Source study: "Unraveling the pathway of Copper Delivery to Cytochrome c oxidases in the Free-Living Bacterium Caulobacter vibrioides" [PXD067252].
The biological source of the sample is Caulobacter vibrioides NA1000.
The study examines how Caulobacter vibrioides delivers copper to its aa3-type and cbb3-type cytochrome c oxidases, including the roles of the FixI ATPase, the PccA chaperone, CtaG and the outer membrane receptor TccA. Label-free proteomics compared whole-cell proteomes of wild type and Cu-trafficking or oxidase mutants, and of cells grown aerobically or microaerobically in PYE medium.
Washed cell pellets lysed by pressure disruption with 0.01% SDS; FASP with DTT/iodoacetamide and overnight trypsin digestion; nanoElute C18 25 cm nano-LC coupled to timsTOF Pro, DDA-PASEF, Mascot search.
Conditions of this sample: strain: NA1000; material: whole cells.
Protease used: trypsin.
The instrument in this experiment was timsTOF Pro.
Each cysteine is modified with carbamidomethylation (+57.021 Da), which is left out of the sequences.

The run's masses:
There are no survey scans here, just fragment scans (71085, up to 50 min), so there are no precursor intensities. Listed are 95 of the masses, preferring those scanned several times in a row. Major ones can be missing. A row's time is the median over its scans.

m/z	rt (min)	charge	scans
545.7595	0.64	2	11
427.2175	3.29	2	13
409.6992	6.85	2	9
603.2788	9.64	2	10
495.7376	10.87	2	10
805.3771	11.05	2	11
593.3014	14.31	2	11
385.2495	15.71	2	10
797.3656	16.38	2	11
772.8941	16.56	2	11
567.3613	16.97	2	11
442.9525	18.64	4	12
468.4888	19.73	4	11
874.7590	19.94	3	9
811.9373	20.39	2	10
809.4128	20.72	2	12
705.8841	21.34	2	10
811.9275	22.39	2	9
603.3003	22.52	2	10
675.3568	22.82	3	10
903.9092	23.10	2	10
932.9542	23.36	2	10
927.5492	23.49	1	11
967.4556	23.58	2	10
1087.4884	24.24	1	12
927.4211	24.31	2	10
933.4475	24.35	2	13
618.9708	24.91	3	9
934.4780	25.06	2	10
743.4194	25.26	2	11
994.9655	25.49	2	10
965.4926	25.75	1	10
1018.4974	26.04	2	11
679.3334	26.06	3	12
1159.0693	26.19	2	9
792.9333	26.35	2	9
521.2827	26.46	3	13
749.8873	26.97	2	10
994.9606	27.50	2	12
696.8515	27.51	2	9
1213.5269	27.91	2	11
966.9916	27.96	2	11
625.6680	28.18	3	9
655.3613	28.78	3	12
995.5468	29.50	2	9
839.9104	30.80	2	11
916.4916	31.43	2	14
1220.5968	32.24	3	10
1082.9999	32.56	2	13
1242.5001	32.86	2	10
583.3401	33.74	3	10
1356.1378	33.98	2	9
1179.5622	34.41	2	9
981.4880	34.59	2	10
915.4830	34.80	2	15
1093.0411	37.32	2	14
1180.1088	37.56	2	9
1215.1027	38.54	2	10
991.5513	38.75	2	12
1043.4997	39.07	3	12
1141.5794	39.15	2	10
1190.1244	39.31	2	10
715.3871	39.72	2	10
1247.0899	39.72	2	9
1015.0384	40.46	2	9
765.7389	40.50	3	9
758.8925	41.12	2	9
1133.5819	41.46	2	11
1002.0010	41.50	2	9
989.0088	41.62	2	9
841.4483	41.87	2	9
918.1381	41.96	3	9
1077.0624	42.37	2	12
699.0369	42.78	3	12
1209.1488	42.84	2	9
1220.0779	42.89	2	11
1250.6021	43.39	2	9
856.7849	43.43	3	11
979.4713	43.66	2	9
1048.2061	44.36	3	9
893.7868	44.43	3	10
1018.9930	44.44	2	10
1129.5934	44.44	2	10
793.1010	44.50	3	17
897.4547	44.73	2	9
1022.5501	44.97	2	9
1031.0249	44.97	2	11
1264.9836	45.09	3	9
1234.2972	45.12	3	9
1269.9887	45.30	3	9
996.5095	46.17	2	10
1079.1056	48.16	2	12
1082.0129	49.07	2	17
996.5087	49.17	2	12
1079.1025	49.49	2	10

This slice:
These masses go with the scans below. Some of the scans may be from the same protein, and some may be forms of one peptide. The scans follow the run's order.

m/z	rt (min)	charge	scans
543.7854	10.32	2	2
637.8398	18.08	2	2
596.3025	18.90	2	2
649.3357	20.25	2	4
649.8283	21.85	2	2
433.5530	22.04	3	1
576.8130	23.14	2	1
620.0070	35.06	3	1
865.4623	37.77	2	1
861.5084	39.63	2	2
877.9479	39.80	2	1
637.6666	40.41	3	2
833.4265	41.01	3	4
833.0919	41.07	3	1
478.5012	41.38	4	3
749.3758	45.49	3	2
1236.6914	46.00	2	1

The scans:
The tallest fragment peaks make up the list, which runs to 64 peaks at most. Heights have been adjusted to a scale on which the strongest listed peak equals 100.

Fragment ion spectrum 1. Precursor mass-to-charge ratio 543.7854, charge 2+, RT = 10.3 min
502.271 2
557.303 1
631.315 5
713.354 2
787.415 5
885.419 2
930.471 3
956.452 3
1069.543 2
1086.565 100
Best hit: IADREQAQR
Confidence in the match: 90%
Other candidates: none close
Source protein: Bifunctional protein HldE (hldE, Q9A2C5)
Ions assigned: y4 (502.271), y5 (631.315), b6 (713.354), y6 (787.415), y7-NH3 (885.419), y8-NH3 (956.452), parent (1086.565)

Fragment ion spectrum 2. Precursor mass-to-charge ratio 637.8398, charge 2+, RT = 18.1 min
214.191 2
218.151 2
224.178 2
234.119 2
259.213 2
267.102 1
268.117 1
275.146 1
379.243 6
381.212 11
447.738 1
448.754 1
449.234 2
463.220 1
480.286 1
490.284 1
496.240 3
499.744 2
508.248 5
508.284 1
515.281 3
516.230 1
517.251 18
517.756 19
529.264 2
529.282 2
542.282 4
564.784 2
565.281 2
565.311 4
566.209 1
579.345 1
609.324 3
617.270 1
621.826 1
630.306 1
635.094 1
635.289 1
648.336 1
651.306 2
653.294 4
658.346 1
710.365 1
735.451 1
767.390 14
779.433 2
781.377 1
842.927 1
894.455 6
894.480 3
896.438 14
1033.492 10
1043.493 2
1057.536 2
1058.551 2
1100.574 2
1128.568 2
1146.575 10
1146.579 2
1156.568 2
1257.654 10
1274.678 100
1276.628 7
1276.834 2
Best hit: KLHEGTLDYAK
Confidence in the match: 99%
Other candidates: none close
Source protein: Acyl-CoA dehydrogenase, short-chain specific (CCNA_01369, A0A0H3C7X5)
Ions assigned: a2 (214.191), y2 (218.151), b2-H2O (224.178), b3 (379.243), y3 (381.212), b8²⁺ (447.738), int. LDYA (463.220), b4-H2O (490.284), y4 (496.240), y9-H2O²⁺ (508.248), b4 (508.284), y9²⁺ (517.251), y9²⁺+i (517.756), b9²⁺ (529.264), b10²⁺ (564.784), y10-NH3²⁺ (565.281), b5 (565.311), y5 (609.324), b6-H2O (648.336), y6 (710.365), y7 (767.390), b7 (779.433), b8 (894.480), y8 (896.438), y9 (1033.492), b9 (1057.536), a10 (1100.574), b10 (1128.568), y10 (1146.579), parent (1274.678)

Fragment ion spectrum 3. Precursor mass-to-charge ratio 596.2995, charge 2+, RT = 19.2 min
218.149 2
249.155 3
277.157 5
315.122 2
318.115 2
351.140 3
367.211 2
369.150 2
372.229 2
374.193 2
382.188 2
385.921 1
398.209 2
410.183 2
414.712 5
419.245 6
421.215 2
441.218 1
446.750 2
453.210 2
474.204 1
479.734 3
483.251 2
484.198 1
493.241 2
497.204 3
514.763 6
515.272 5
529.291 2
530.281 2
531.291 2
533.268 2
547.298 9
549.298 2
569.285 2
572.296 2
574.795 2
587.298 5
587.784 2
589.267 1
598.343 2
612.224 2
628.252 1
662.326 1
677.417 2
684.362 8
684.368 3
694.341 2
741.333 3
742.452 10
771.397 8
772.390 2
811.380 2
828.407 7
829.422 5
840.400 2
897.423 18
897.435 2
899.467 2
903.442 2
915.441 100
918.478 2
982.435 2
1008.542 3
Best hit: YISGSHQMLR
Confidence in the match: 99%
Other candidates: none close
Source protein: Bifunctional protein HldE (hldE, Q9A2C5)
Ions assigned: a2 (249.155), b2 (277.157), int. SGSH (369.150), y7²⁺ (414.712), y3 (419.245), b4 (421.215), int. SHQM (484.198), y9²⁺ (514.763), y4-H2O (529.291), y4-NH3 (530.281), y4 (547.298), parent-H2O²⁺ (587.298), parent-NH3²⁺ (587.784), y5 (684.362), y6 (771.397), y7-NH3 (811.380), y7 (828.407), y8-H2O (897.435), y8 (915.441)

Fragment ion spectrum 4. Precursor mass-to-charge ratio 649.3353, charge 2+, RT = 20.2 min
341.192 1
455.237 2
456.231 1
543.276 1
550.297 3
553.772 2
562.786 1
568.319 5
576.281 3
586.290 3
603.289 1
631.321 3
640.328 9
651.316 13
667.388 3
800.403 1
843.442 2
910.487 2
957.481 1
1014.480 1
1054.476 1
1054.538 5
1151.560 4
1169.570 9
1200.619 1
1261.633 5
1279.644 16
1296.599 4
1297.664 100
Best hit: KDGSGWVLNGHK
Confidence in the match: 99%
Other candidates: none close
Source protein: Acyl-CoA dehydrogenase, short-chain specific (CCNA_01369, A0A0H3C7X5)
Ions assigned: y3 (341.192), y4 (455.237), y5 (568.319), b11²⁺ (576.281), parent-H2O²⁺ (640.328), y6 (667.388), b8 (843.442), y8 (910.487), b9 (957.481), y10 (1054.538), b11 (1151.560), y11 (1169.570), parent (1297.664)

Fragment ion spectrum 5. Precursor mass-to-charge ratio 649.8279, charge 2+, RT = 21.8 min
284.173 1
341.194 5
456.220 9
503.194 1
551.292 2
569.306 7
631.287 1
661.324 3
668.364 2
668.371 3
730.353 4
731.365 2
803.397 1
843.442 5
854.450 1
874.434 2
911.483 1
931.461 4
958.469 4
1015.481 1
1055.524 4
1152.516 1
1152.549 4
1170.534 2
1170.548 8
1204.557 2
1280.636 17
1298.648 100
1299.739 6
Relative to scan 4, this peptide measures about 0.99 Da heavier. The peaks in common include that scan's b8 and y3. Moved by the same mass: scan 4's b9 to 958.469, b11 to 1152.549, y4 to 456.220, y5 to 569.306, y6 to 668.371.
Best hit: KDGSGWVLN(+0.98)GHK
Confidence in the match: 99%
Other candidates: none close
Source protein: Acyl-CoA dehydrogenase, short-chain specific (CCNA_01369, A0A0H3C7X5)
Ions assigned: y2 (284.173), y3 (341.194), y4 (456.220), y5 (569.306), b6 (631.287), y6 (668.371), b7 (730.353), b8 (843.442), y7 (854.450), y8 (911.483), b9 (958.469), b10 (1015.481), y10 (1055.524), b11 (1152.549), y11 (1170.548), parent (1298.648)

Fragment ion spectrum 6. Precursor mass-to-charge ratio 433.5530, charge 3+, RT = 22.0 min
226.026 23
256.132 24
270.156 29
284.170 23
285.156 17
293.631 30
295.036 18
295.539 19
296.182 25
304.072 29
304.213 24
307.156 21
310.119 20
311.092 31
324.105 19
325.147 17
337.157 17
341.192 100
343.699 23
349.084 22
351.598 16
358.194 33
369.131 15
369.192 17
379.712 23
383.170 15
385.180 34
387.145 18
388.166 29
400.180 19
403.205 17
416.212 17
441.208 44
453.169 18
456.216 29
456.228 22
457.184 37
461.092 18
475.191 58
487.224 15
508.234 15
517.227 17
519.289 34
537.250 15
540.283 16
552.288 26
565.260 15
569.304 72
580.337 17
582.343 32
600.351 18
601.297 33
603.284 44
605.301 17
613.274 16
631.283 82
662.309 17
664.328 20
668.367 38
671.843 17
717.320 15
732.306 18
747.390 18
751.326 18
Same neutral mass as scan 5, at another charge and at about the same time. The peaks in common include that scan's b6, y2, y3, y4, y5 and y6.
Best hit: KDGSGWVLN(+0.98)GHK
Confidence in the match: 65%
Other candidates: none close
Source protein: Acyl-CoA dehydrogenase, short-chain specific (CCNA_01369, A0A0H3C7X5), if the peptide is right
Ions assigned: y2 (284.170), y5²⁺ (285.156), y3 (341.192), y4 (456.216), y5 (569.304), a6 (603.284), b6-H2O (613.274), b6 (631.283), y6 (668.367)

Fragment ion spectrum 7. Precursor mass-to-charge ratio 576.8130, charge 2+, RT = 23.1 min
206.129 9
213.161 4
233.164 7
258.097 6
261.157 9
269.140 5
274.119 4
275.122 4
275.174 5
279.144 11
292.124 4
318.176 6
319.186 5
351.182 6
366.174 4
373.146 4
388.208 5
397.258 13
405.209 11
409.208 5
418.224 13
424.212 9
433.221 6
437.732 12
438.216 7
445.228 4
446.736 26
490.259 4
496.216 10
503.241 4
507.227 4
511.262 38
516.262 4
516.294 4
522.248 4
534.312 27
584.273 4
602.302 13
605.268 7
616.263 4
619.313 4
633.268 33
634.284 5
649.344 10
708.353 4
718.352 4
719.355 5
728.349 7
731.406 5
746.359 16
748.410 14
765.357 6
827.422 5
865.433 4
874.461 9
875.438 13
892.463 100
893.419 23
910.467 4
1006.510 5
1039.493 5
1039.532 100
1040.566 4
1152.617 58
Best hit: LFGSVDHHLK
Confidence in the match: 99%
Other candidates: none close
Source protein: Acyl-CoA dehydrogenase, short-chain specific (CCNA_01369, A0A0H3C7X5)
Ions assigned: a2 (233.164), b2 (261.157), b3 (318.176), int. HHL (388.208), y3 (397.258), b4 (405.209), y7²⁺ (418.224), y8-H2O²⁺ (437.732), b8-H2O²⁺ (438.216), y8²⁺ (446.736), y9-H2O²⁺ (511.262), y4 (534.312), b6 (619.313), y5 (649.344), y6 (748.410), a8 (865.433), y8-H2O (874.461), y8-NH3 (875.438), y8 (892.463), b8 (893.419), b9 (1006.510), y9 (1039.532), parent (1152.617)

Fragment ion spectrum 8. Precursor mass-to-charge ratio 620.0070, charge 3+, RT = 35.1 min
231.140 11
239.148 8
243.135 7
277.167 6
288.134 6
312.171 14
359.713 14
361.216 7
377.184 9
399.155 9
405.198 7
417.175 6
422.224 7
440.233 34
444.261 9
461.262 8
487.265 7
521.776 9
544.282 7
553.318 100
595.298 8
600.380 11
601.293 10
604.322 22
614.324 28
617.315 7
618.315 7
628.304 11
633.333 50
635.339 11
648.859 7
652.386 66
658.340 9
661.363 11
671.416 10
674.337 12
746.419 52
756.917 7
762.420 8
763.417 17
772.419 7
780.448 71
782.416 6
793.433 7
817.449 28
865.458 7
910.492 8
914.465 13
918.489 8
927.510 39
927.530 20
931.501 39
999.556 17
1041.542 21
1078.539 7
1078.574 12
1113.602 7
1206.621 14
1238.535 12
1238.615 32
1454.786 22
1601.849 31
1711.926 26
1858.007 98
Best hit: KQFGTAIANFQVLQHR
Confidence in the match: 99%
Other candidates: none close
Source protein: Acyl-CoA dehydrogenase, short-chain specific (CCNA_01369, A0A0H3C7X5)
Ions assigned: b2-H2O (239.148), y4²⁺ (277.167), y3-H2O (422.224), y3 (440.233), b5-H2O (544.282), y4 (553.318), b11-NH3²⁺ (595.298), parent-NH3³⁺ (614.324), b6 (633.333), y11²⁺ (648.859), y5 (652.386), b7 (746.419), y6-NH3 (763.417), y6 (780.448), b8 (817.449), y15²⁺ (865.458), y7-NH3 (910.492), b9-NH3 (914.465), y7 (927.510), b9 (931.501), y8 (1041.542), b10 (1078.574), b11 (1206.621), y13 (1454.786), y14 (1601.849), y15-H2O (1711.926), parent (1858.007)

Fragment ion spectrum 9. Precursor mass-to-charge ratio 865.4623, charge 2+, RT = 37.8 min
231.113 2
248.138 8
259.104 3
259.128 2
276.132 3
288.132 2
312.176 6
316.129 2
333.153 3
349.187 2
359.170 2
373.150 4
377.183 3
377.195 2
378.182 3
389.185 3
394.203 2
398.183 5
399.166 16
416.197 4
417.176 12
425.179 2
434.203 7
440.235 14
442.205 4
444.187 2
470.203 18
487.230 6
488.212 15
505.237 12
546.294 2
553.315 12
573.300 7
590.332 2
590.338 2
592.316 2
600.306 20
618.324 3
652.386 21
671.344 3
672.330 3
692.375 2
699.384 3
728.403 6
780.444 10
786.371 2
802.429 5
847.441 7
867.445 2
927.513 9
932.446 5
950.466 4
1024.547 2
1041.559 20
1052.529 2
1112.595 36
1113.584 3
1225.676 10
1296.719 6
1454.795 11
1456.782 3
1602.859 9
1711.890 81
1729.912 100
Compared with scan 8, the neutral mass is about 128.09 Da lighter. Shared peaks include scan 8's y3, y4, y5, y6, y7, y8 and y13. Moved by the same mass: that scan's b6 to 505.237 (b5 here), b7 to 618.324 (b6 here), b10 to 950.466 (b9 here).
Best hit: QFGTAIANFQVLQHR
Confidence in the match: 99%
Other candidates: none close
Source protein: Acyl-CoA dehydrogenase, short-chain specific (CCNA_01369, A0A0H3C7X5)
Ions assigned: a2 (248.138), b2-NH3 (259.104), b2 (276.132), y2 (312.176), b3-NH3 (316.129), b3 (333.153), int. FGTA (377.183), b4-H2O (416.197), b4-NH3 (417.176), b4 (434.203), y3 (440.235), b5-H2O (487.230), b5-NH3 (488.212), b5 (505.237), y4 (553.315), a6 (590.332), b6-H2O (600.306), b6 (618.324), y5 (652.386), b7-H2O (671.344), b7-NH3 (672.330), y12²⁺ (699.384), y6 (780.444), b8-NH3 (786.371), y7 (927.513), b9-H2O (932.446), b9 (950.466), y8 (1041.559), y9 (1112.595), y10 (1225.676), y11 (1296.719), y13 (1454.795), parent (1729.912)

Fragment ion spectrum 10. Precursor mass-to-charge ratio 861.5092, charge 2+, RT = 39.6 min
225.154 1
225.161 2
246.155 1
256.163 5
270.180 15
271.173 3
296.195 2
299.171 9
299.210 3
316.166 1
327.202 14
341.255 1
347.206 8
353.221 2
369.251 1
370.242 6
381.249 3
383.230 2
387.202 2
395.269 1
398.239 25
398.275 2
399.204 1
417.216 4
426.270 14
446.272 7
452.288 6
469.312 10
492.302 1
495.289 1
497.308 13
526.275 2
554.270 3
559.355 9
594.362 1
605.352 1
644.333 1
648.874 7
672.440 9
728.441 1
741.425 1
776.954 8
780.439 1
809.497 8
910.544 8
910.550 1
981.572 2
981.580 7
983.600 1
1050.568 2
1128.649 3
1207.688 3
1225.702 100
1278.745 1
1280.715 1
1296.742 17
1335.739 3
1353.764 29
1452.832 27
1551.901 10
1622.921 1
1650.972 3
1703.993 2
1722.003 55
Best hit: AVVVGAPFATHLIVTAR
Confidence in the match: 99%
Other candidates: none close
Source protein: Acyl-CoA dehydrogenase, short-chain specific (CCNA_01369, A0A0H3C7X5)
Ions assigned: y2 (246.155), int. VVG (256.163), b3 (270.180), int. APF (316.166), int. VVGA (327.202), a4 (341.255), y3 (347.206), b4 (369.251), int. APFA (387.202), a5 (398.275), int. PFAT (417.216), b5 (426.270), y4 (446.272), a6 (469.312), b6 (497.308), int. PFATH (554.270), y5 (559.355), b7 (594.362), y12²⁺ (648.874), y6 (672.440), b8 (741.425), y7 (809.497), y8 (910.544), y9 (981.580), b11 (1050.568), y10 (1128.649), y11-H2O (1207.688), y11 (1225.702), y12-H2O (1278.745), y12 (1296.742), y13-H2O (1335.739), y13 (1353.764), y14 (1452.832), y15 (1551.901), y16 (1650.972), parent (1722.003)

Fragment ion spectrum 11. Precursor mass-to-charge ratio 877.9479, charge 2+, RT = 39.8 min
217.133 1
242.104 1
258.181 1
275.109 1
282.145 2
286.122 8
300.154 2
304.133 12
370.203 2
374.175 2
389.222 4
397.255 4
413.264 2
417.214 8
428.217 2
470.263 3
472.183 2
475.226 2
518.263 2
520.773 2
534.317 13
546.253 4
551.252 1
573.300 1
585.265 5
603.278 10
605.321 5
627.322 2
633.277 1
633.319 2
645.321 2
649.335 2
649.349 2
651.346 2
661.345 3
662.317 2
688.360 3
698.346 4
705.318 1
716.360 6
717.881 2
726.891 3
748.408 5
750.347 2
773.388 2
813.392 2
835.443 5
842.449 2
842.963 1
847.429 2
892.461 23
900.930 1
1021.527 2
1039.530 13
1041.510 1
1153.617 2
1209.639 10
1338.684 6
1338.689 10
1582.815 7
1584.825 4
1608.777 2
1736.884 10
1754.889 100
Compared with scan 7, this peptide measures about 602.27 Da heavier. Shared peaks include scan 7's y3, y4, y5, y6, y8 and y9. Shifted by that mass: scan 7's b9 to 1608.777 (b15 here).
Best hit: ATMIEGLFGSVDHHLK
Confidence in the match: 99%
Other candidates: none close
Source protein: Acyl-CoA dehydrogenase, short-chain specific (CCNA_01369, A0A0H3C7X5)
Ions assigned: int. IEG-H2O (282.145), b3-H2O (286.122), int. IEG (300.154), b3 (304.133), int. MIE (374.175), a4 (389.222), y3 (397.255), b4 (417.214), a5 (518.263), y4 (534.317), b5 (546.253), b6-H2O (585.265), b6 (603.278), y11²⁺ (605.321), y5 (649.335), b7-H2O (698.346), b7 (716.360), y13-NH3²⁺ (717.881), y6 (748.408), y7 (835.443), y8 (892.461), y9-H2O (1021.527), y9 (1039.530), y11 (1209.639), y12 (1338.684), y14 (1582.815), b15 (1608.777), parent (1754.889)

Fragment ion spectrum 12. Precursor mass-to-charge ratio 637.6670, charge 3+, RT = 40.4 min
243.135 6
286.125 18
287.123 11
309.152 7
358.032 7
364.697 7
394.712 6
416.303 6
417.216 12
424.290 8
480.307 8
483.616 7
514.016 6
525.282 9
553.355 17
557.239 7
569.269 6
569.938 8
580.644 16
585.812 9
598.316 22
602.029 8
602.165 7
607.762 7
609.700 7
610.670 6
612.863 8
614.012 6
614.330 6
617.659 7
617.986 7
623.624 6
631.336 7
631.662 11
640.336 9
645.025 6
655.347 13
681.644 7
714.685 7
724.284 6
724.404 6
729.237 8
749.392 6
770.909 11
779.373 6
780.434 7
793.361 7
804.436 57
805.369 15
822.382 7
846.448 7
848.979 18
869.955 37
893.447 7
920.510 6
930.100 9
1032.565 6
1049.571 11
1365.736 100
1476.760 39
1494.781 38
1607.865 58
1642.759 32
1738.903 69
Compared with scan 11, the neutral mass is about 156.10 Da heavier. Recurring here: scan 11's b4. Shifted by that mass: scan 11's y3 to 553.355 (y4 here), y11 to 1365.736 (y12 here), y12 to 1494.781 (y13 here), y14 to 1738.903 (y15 here).
Best hit: ATMIEGLFGSVDHHLKR
Confidence in the match: 90%
Other candidates: none close
Source protein: Acyl-CoA dehydrogenase, short-chain specific (CCNA_01369, A0A0H3C7X5)
Ions assigned: int. IE (243.135), b3-H2O (286.125), y6-NH3²⁺ (394.712), b4 (417.216), y4 (553.355), y10²⁺ (598.316), parent-H2O³⁺ (631.662), y14²⁺ (804.436), y15²⁺ (869.955), y12 (1365.736), y13-H2O (1476.760), y13 (1494.781), y14 (1607.865), y15 (1738.903)

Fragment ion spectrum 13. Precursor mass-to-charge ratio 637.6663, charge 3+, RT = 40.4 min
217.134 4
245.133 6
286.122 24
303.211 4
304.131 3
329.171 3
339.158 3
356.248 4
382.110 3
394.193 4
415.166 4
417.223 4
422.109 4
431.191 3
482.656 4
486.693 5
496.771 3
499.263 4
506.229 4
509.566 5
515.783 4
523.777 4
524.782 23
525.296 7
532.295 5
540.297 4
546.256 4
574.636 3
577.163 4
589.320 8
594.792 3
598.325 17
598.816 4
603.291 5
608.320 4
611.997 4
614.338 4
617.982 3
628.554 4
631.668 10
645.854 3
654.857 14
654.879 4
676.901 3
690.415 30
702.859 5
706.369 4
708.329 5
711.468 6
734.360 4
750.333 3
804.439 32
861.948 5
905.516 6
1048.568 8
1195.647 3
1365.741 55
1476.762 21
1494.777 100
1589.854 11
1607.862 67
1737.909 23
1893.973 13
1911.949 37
Same precursor as scan 12 and at about the same time. Shared peaks include that scan's b4, y10²⁺, y12, y13, y14 and y14²⁺.
Best hit: ATMIEGLFGSVDHHLKR
Confidence in the match: 99%
Other candidates: none close
Source protein: Acyl-CoA dehydrogenase, short-chain specific (CCNA_01369, A0A0H3C7X5)
Ions assigned: int. MI-CO (217.134), int. MI (245.133), b3-H2O (286.122), y2 (303.211), b3 (304.131), b4 (417.223), y9-H2O²⁺ (515.783), y9²⁺ (524.782), b5 (546.256), y10-H2O²⁺ (589.320), y10²⁺ (598.325), b6 (603.291), parent-H2O³⁺ (631.668), y11-H2O²⁺ (645.854), y11²⁺ (654.857), y5 (690.415), y14²⁺ (804.439), y9 (1048.568), y10 (1195.647), y12 (1365.741), y13-H2O (1476.762), y13 (1494.777), y14-H2O (1589.854), y14 (1607.862)

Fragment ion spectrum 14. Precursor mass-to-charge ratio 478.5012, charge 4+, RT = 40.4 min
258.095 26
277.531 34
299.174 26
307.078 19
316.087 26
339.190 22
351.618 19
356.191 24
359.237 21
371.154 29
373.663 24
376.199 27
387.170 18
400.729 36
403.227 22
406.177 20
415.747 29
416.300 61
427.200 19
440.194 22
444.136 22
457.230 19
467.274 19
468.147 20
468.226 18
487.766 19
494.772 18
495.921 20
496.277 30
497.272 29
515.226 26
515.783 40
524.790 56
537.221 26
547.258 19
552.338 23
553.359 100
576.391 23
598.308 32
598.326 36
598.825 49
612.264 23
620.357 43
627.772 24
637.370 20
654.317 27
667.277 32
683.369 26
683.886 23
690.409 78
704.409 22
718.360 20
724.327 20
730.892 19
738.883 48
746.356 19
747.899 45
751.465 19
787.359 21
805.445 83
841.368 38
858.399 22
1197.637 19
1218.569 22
Against scan 11, this peptide measures about 156.09 Da heavier. Shifted by that mass, divided by the ion's charge: scan 11's y3 to 553.359 (y4 here), y5 to 805.445 (y6 here), y11²⁺ to 683.369 (y12²⁺ here).
Best hit: ATMIEGLFGSVDHHLKR
Confidence in the match: 99%
Other candidates: none close
Source protein: Acyl-CoA dehydrogenase, short-chain specific (CCNA_01369, A0A0H3C7X5)
Ions assigned: y6²⁺ (403.227), y3 (416.300), y8-NH3²⁺ (487.766), y8²⁺ (496.277), y9-H2O²⁺ (515.783), y9²⁺ (524.790), y4 (553.359), y10²⁺ (598.326), y10²⁺+i (598.825), y12²⁺ (683.369), y13-H2O²⁺ (738.883), y13²⁺ (747.899), y6 (805.445)

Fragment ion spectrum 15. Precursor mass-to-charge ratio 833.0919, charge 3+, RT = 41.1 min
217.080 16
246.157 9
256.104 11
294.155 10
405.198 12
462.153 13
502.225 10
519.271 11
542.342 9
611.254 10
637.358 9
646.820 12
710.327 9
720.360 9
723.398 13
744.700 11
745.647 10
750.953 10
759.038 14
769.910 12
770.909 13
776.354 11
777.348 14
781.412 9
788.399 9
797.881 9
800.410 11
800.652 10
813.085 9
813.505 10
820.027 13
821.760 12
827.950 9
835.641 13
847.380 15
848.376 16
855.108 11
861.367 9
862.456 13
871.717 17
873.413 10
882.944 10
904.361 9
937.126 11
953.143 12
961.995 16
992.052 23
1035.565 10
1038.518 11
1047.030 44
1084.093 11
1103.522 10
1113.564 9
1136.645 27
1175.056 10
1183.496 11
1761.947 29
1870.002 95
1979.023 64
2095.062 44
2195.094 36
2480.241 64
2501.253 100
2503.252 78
Best hit: VGFTNGCFDLLHPGHVSLLSQAK
Confidence in the match: 60%
Other candidates: none close
Source protein: Bifunctional protein HldE (hldE, Q9A2C5), if the peptide is right
Ions assigned: b5-NH3 (502.225), y12²⁺ (637.358), y19-NH3²⁺ (1038.518), y19²⁺ (1047.030), y11 (1136.645), y16 (1761.947), y18 (1979.023)

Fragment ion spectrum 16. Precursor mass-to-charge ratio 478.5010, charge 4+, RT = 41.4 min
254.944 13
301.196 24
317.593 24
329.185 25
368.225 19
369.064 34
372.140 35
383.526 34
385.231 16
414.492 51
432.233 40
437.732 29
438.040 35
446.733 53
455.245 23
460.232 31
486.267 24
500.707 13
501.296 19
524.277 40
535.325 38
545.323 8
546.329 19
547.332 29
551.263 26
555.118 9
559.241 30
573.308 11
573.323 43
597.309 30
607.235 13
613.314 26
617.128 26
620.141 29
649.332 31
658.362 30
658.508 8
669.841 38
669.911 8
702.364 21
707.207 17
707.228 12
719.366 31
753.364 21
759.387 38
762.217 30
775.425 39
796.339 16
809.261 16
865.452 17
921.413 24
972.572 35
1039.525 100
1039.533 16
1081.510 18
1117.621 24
Compared with scan 11, the neutral mass is about 156.09 Da heavier. Recurring here: that scan's y5 and y9. Shifted by that mass: that scan's b3 to 460.232 (b4 here), b6 to 759.387 (b7 here).
Best hit: RATMIEGLFGSVDHHLK
Confidence in the match: 99%
Other candidates: none close
Source protein: Acyl-CoA dehydrogenase, short-chain specific (CCNA_01369, A0A0H3C7X5)
Ions assigned: a3 (301.196), y8-H2O²⁺ (437.732), y8²⁺ (446.733), b4 (460.232), a5 (545.323), b15³⁺ (551.263), b5 (573.323), y5 (649.332), y12²⁺ (669.841), b6 (702.364), b7 (759.387), y9 (1039.533)

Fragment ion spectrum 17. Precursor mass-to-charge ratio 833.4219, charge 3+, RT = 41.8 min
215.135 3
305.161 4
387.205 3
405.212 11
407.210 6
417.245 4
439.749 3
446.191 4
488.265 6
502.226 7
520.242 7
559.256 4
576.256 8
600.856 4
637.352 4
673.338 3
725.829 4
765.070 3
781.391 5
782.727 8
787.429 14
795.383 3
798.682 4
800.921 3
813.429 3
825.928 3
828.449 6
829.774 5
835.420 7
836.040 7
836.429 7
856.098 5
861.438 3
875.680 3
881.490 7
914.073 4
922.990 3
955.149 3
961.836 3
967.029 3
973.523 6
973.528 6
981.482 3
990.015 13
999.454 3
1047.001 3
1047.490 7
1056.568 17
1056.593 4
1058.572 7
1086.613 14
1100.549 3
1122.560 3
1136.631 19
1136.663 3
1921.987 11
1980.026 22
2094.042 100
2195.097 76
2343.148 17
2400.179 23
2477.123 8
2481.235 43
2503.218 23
Best hit: VGFTN(+0.98)GCFDLLHPGHVSLLSQAK
Confidence in the match: 90%
Other candidates: none close
Source protein: Bifunctional protein HldE (hldE, Q9A2C5)
Ions assigned: b4-H2O (387.205), b4 (405.212), b5-H2O (502.226), b5 (520.242), b6-H2O (559.256), y12²⁺ (637.352), y21³⁺ (781.391), y16²⁺ (881.490), y18-NH3²⁺ (981.482), y18²⁺ (990.015), y11 (1136.631), y17 (1921.987), y19 (2094.042), y20 (2195.097)

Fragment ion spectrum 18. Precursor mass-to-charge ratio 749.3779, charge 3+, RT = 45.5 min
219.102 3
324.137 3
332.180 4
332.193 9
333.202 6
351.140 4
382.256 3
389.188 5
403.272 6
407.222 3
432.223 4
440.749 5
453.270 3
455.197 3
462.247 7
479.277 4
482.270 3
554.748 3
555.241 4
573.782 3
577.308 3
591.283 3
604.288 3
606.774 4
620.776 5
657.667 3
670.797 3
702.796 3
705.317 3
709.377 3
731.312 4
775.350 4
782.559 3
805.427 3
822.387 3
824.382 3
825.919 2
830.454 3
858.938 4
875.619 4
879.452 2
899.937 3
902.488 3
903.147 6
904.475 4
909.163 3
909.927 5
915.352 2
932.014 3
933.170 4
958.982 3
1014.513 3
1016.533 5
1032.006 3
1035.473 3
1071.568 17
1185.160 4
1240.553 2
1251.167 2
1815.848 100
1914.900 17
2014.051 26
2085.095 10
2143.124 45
Best hit: AFLVPAVGHEWMAEMVAYPK
Confidence in the match: 90%
Other candidates: none close
Source protein: Uncharacterized protein (CCNA_02986, A0A0H3CB51)
Ions assigned: b3 (332.193), y3 (407.222), int. PAVGHE (591.283), y10-H2O²⁺ (604.288), y14²⁺ (824.382), y18²⁺ (1014.513), y16 (1815.848), y17 (1914.900)

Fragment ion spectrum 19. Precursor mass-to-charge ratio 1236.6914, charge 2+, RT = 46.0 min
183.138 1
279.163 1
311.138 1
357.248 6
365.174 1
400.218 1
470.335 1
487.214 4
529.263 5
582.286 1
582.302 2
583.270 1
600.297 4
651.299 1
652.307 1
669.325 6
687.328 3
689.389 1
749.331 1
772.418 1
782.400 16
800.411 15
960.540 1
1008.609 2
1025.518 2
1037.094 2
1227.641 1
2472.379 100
Best hit: LSEAQASLPGAVLEVATFAFLPLK
Confidence in the match: 90%
Other candidates: none close
Source protein: Uncharacterized protein (CCNA_02986, A0A0H3CB51)
Ions assigned: y3 (357.248), int. QASL (400.218), y4 (470.335), b5 (529.263), b6-H2O (582.286), b6-NH3 (583.270), b6 (600.297), b7-H2O (669.325), b7 (687.328), a8 (772.418), b8-H2O (782.400), b8 (800.411), b11 (1025.518), parent (2472.379)

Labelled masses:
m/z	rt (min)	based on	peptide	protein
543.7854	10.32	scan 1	IADREQAQR	hldE
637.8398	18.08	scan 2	KLHEGTLDYAK	Acyl-CoA dehydrogenase, short-chain specific (A0A0H3C7X5)
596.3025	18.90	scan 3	YISGSHQMLR	hldE
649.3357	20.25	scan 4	KDGSGWVLNGHK	Acyl-CoA dehydrogenase, short-chain specific (A0A0H3C7X5)
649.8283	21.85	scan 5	KDGSGWVLN(+0.98)GHK	Acyl-CoA dehydrogenase, short-chain specific (A0A0H3C7X5)
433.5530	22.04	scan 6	KDGSGWVLN(+0.98)GHK (uncertain)	Acyl-CoA dehydrogenase, short-chain specific (A0A0H3C7X5), if the peptide is right
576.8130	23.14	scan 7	LFGSVDHHLK	Acyl-CoA dehydrogenase, short-chain specific (A0A0H3C7X5)
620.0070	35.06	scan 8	KQFGTAIANFQVLQHR	Acyl-CoA dehydrogenase, short-chain specific (A0A0H3C7X5)
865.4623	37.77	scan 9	QFGTAIANFQVLQHR	Acyl-CoA dehydrogenase, short-chain specific (A0A0H3C7X5)
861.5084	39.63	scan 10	AVVVGAPFATHLIVTAR	Acyl-CoA dehydrogenase, short-chain specific (A0A0H3C7X5)
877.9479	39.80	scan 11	ATMIEGLFGSVDHHLK	Acyl-CoA dehydrogenase, short-chain specific (A0A0H3C7X5)
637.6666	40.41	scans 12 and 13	ATMIEGLFGSVDHHLKR	Acyl-CoA dehydrogenase, short-chain specific (A0A0H3C7X5)
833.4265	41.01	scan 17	VGFTN(+0.98)GCFDLLHPGHVSLLSQAK	hldE
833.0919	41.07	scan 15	VGFTNGCFDLLHPGHVSLLSQAK (uncertain)	hldE, if the peptide is right
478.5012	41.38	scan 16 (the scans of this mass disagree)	RATMIEGLFGSVDHHLK	Acyl-CoA dehydrogenase, short-chain specific (A0A0H3C7X5)
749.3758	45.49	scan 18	AFLVPAVGHEWMAEMVAYPK	Uncharacterized protein (A0A0H3CB51)
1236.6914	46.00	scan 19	LSEAQASLPGAVLEVATFAFLPLK	Uncharacterized protein (A0A0H3CB51)

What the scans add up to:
- Scans 1, 3 and 17: 3 peptides of Bifunctional protein HldE (hldE, Q9A2C5). These scans cover residues 114-123, 332-340 and 352-374 of its 483 residues. Scan 15 may belong here too.
- Scans 2, 4, 5, 7, 8, 9, 10, 11, 12, 13, 14 and 16: 9 peptides of Acyl-CoA dehydrogenase, short-chain specific (CCNA_01369, A0A0H3C7X5). These scans cover residues 143-171, 252-262, 265-280 and 352-369 of its 379 residues. Scan 6 may belong here too.
- Scans 18 and 19: 2 peptides of Uncharacterized protein (CCNA_02986, A0A0H3CB51). These scans cover residues 50-69 and 535-558 of its 639 residues.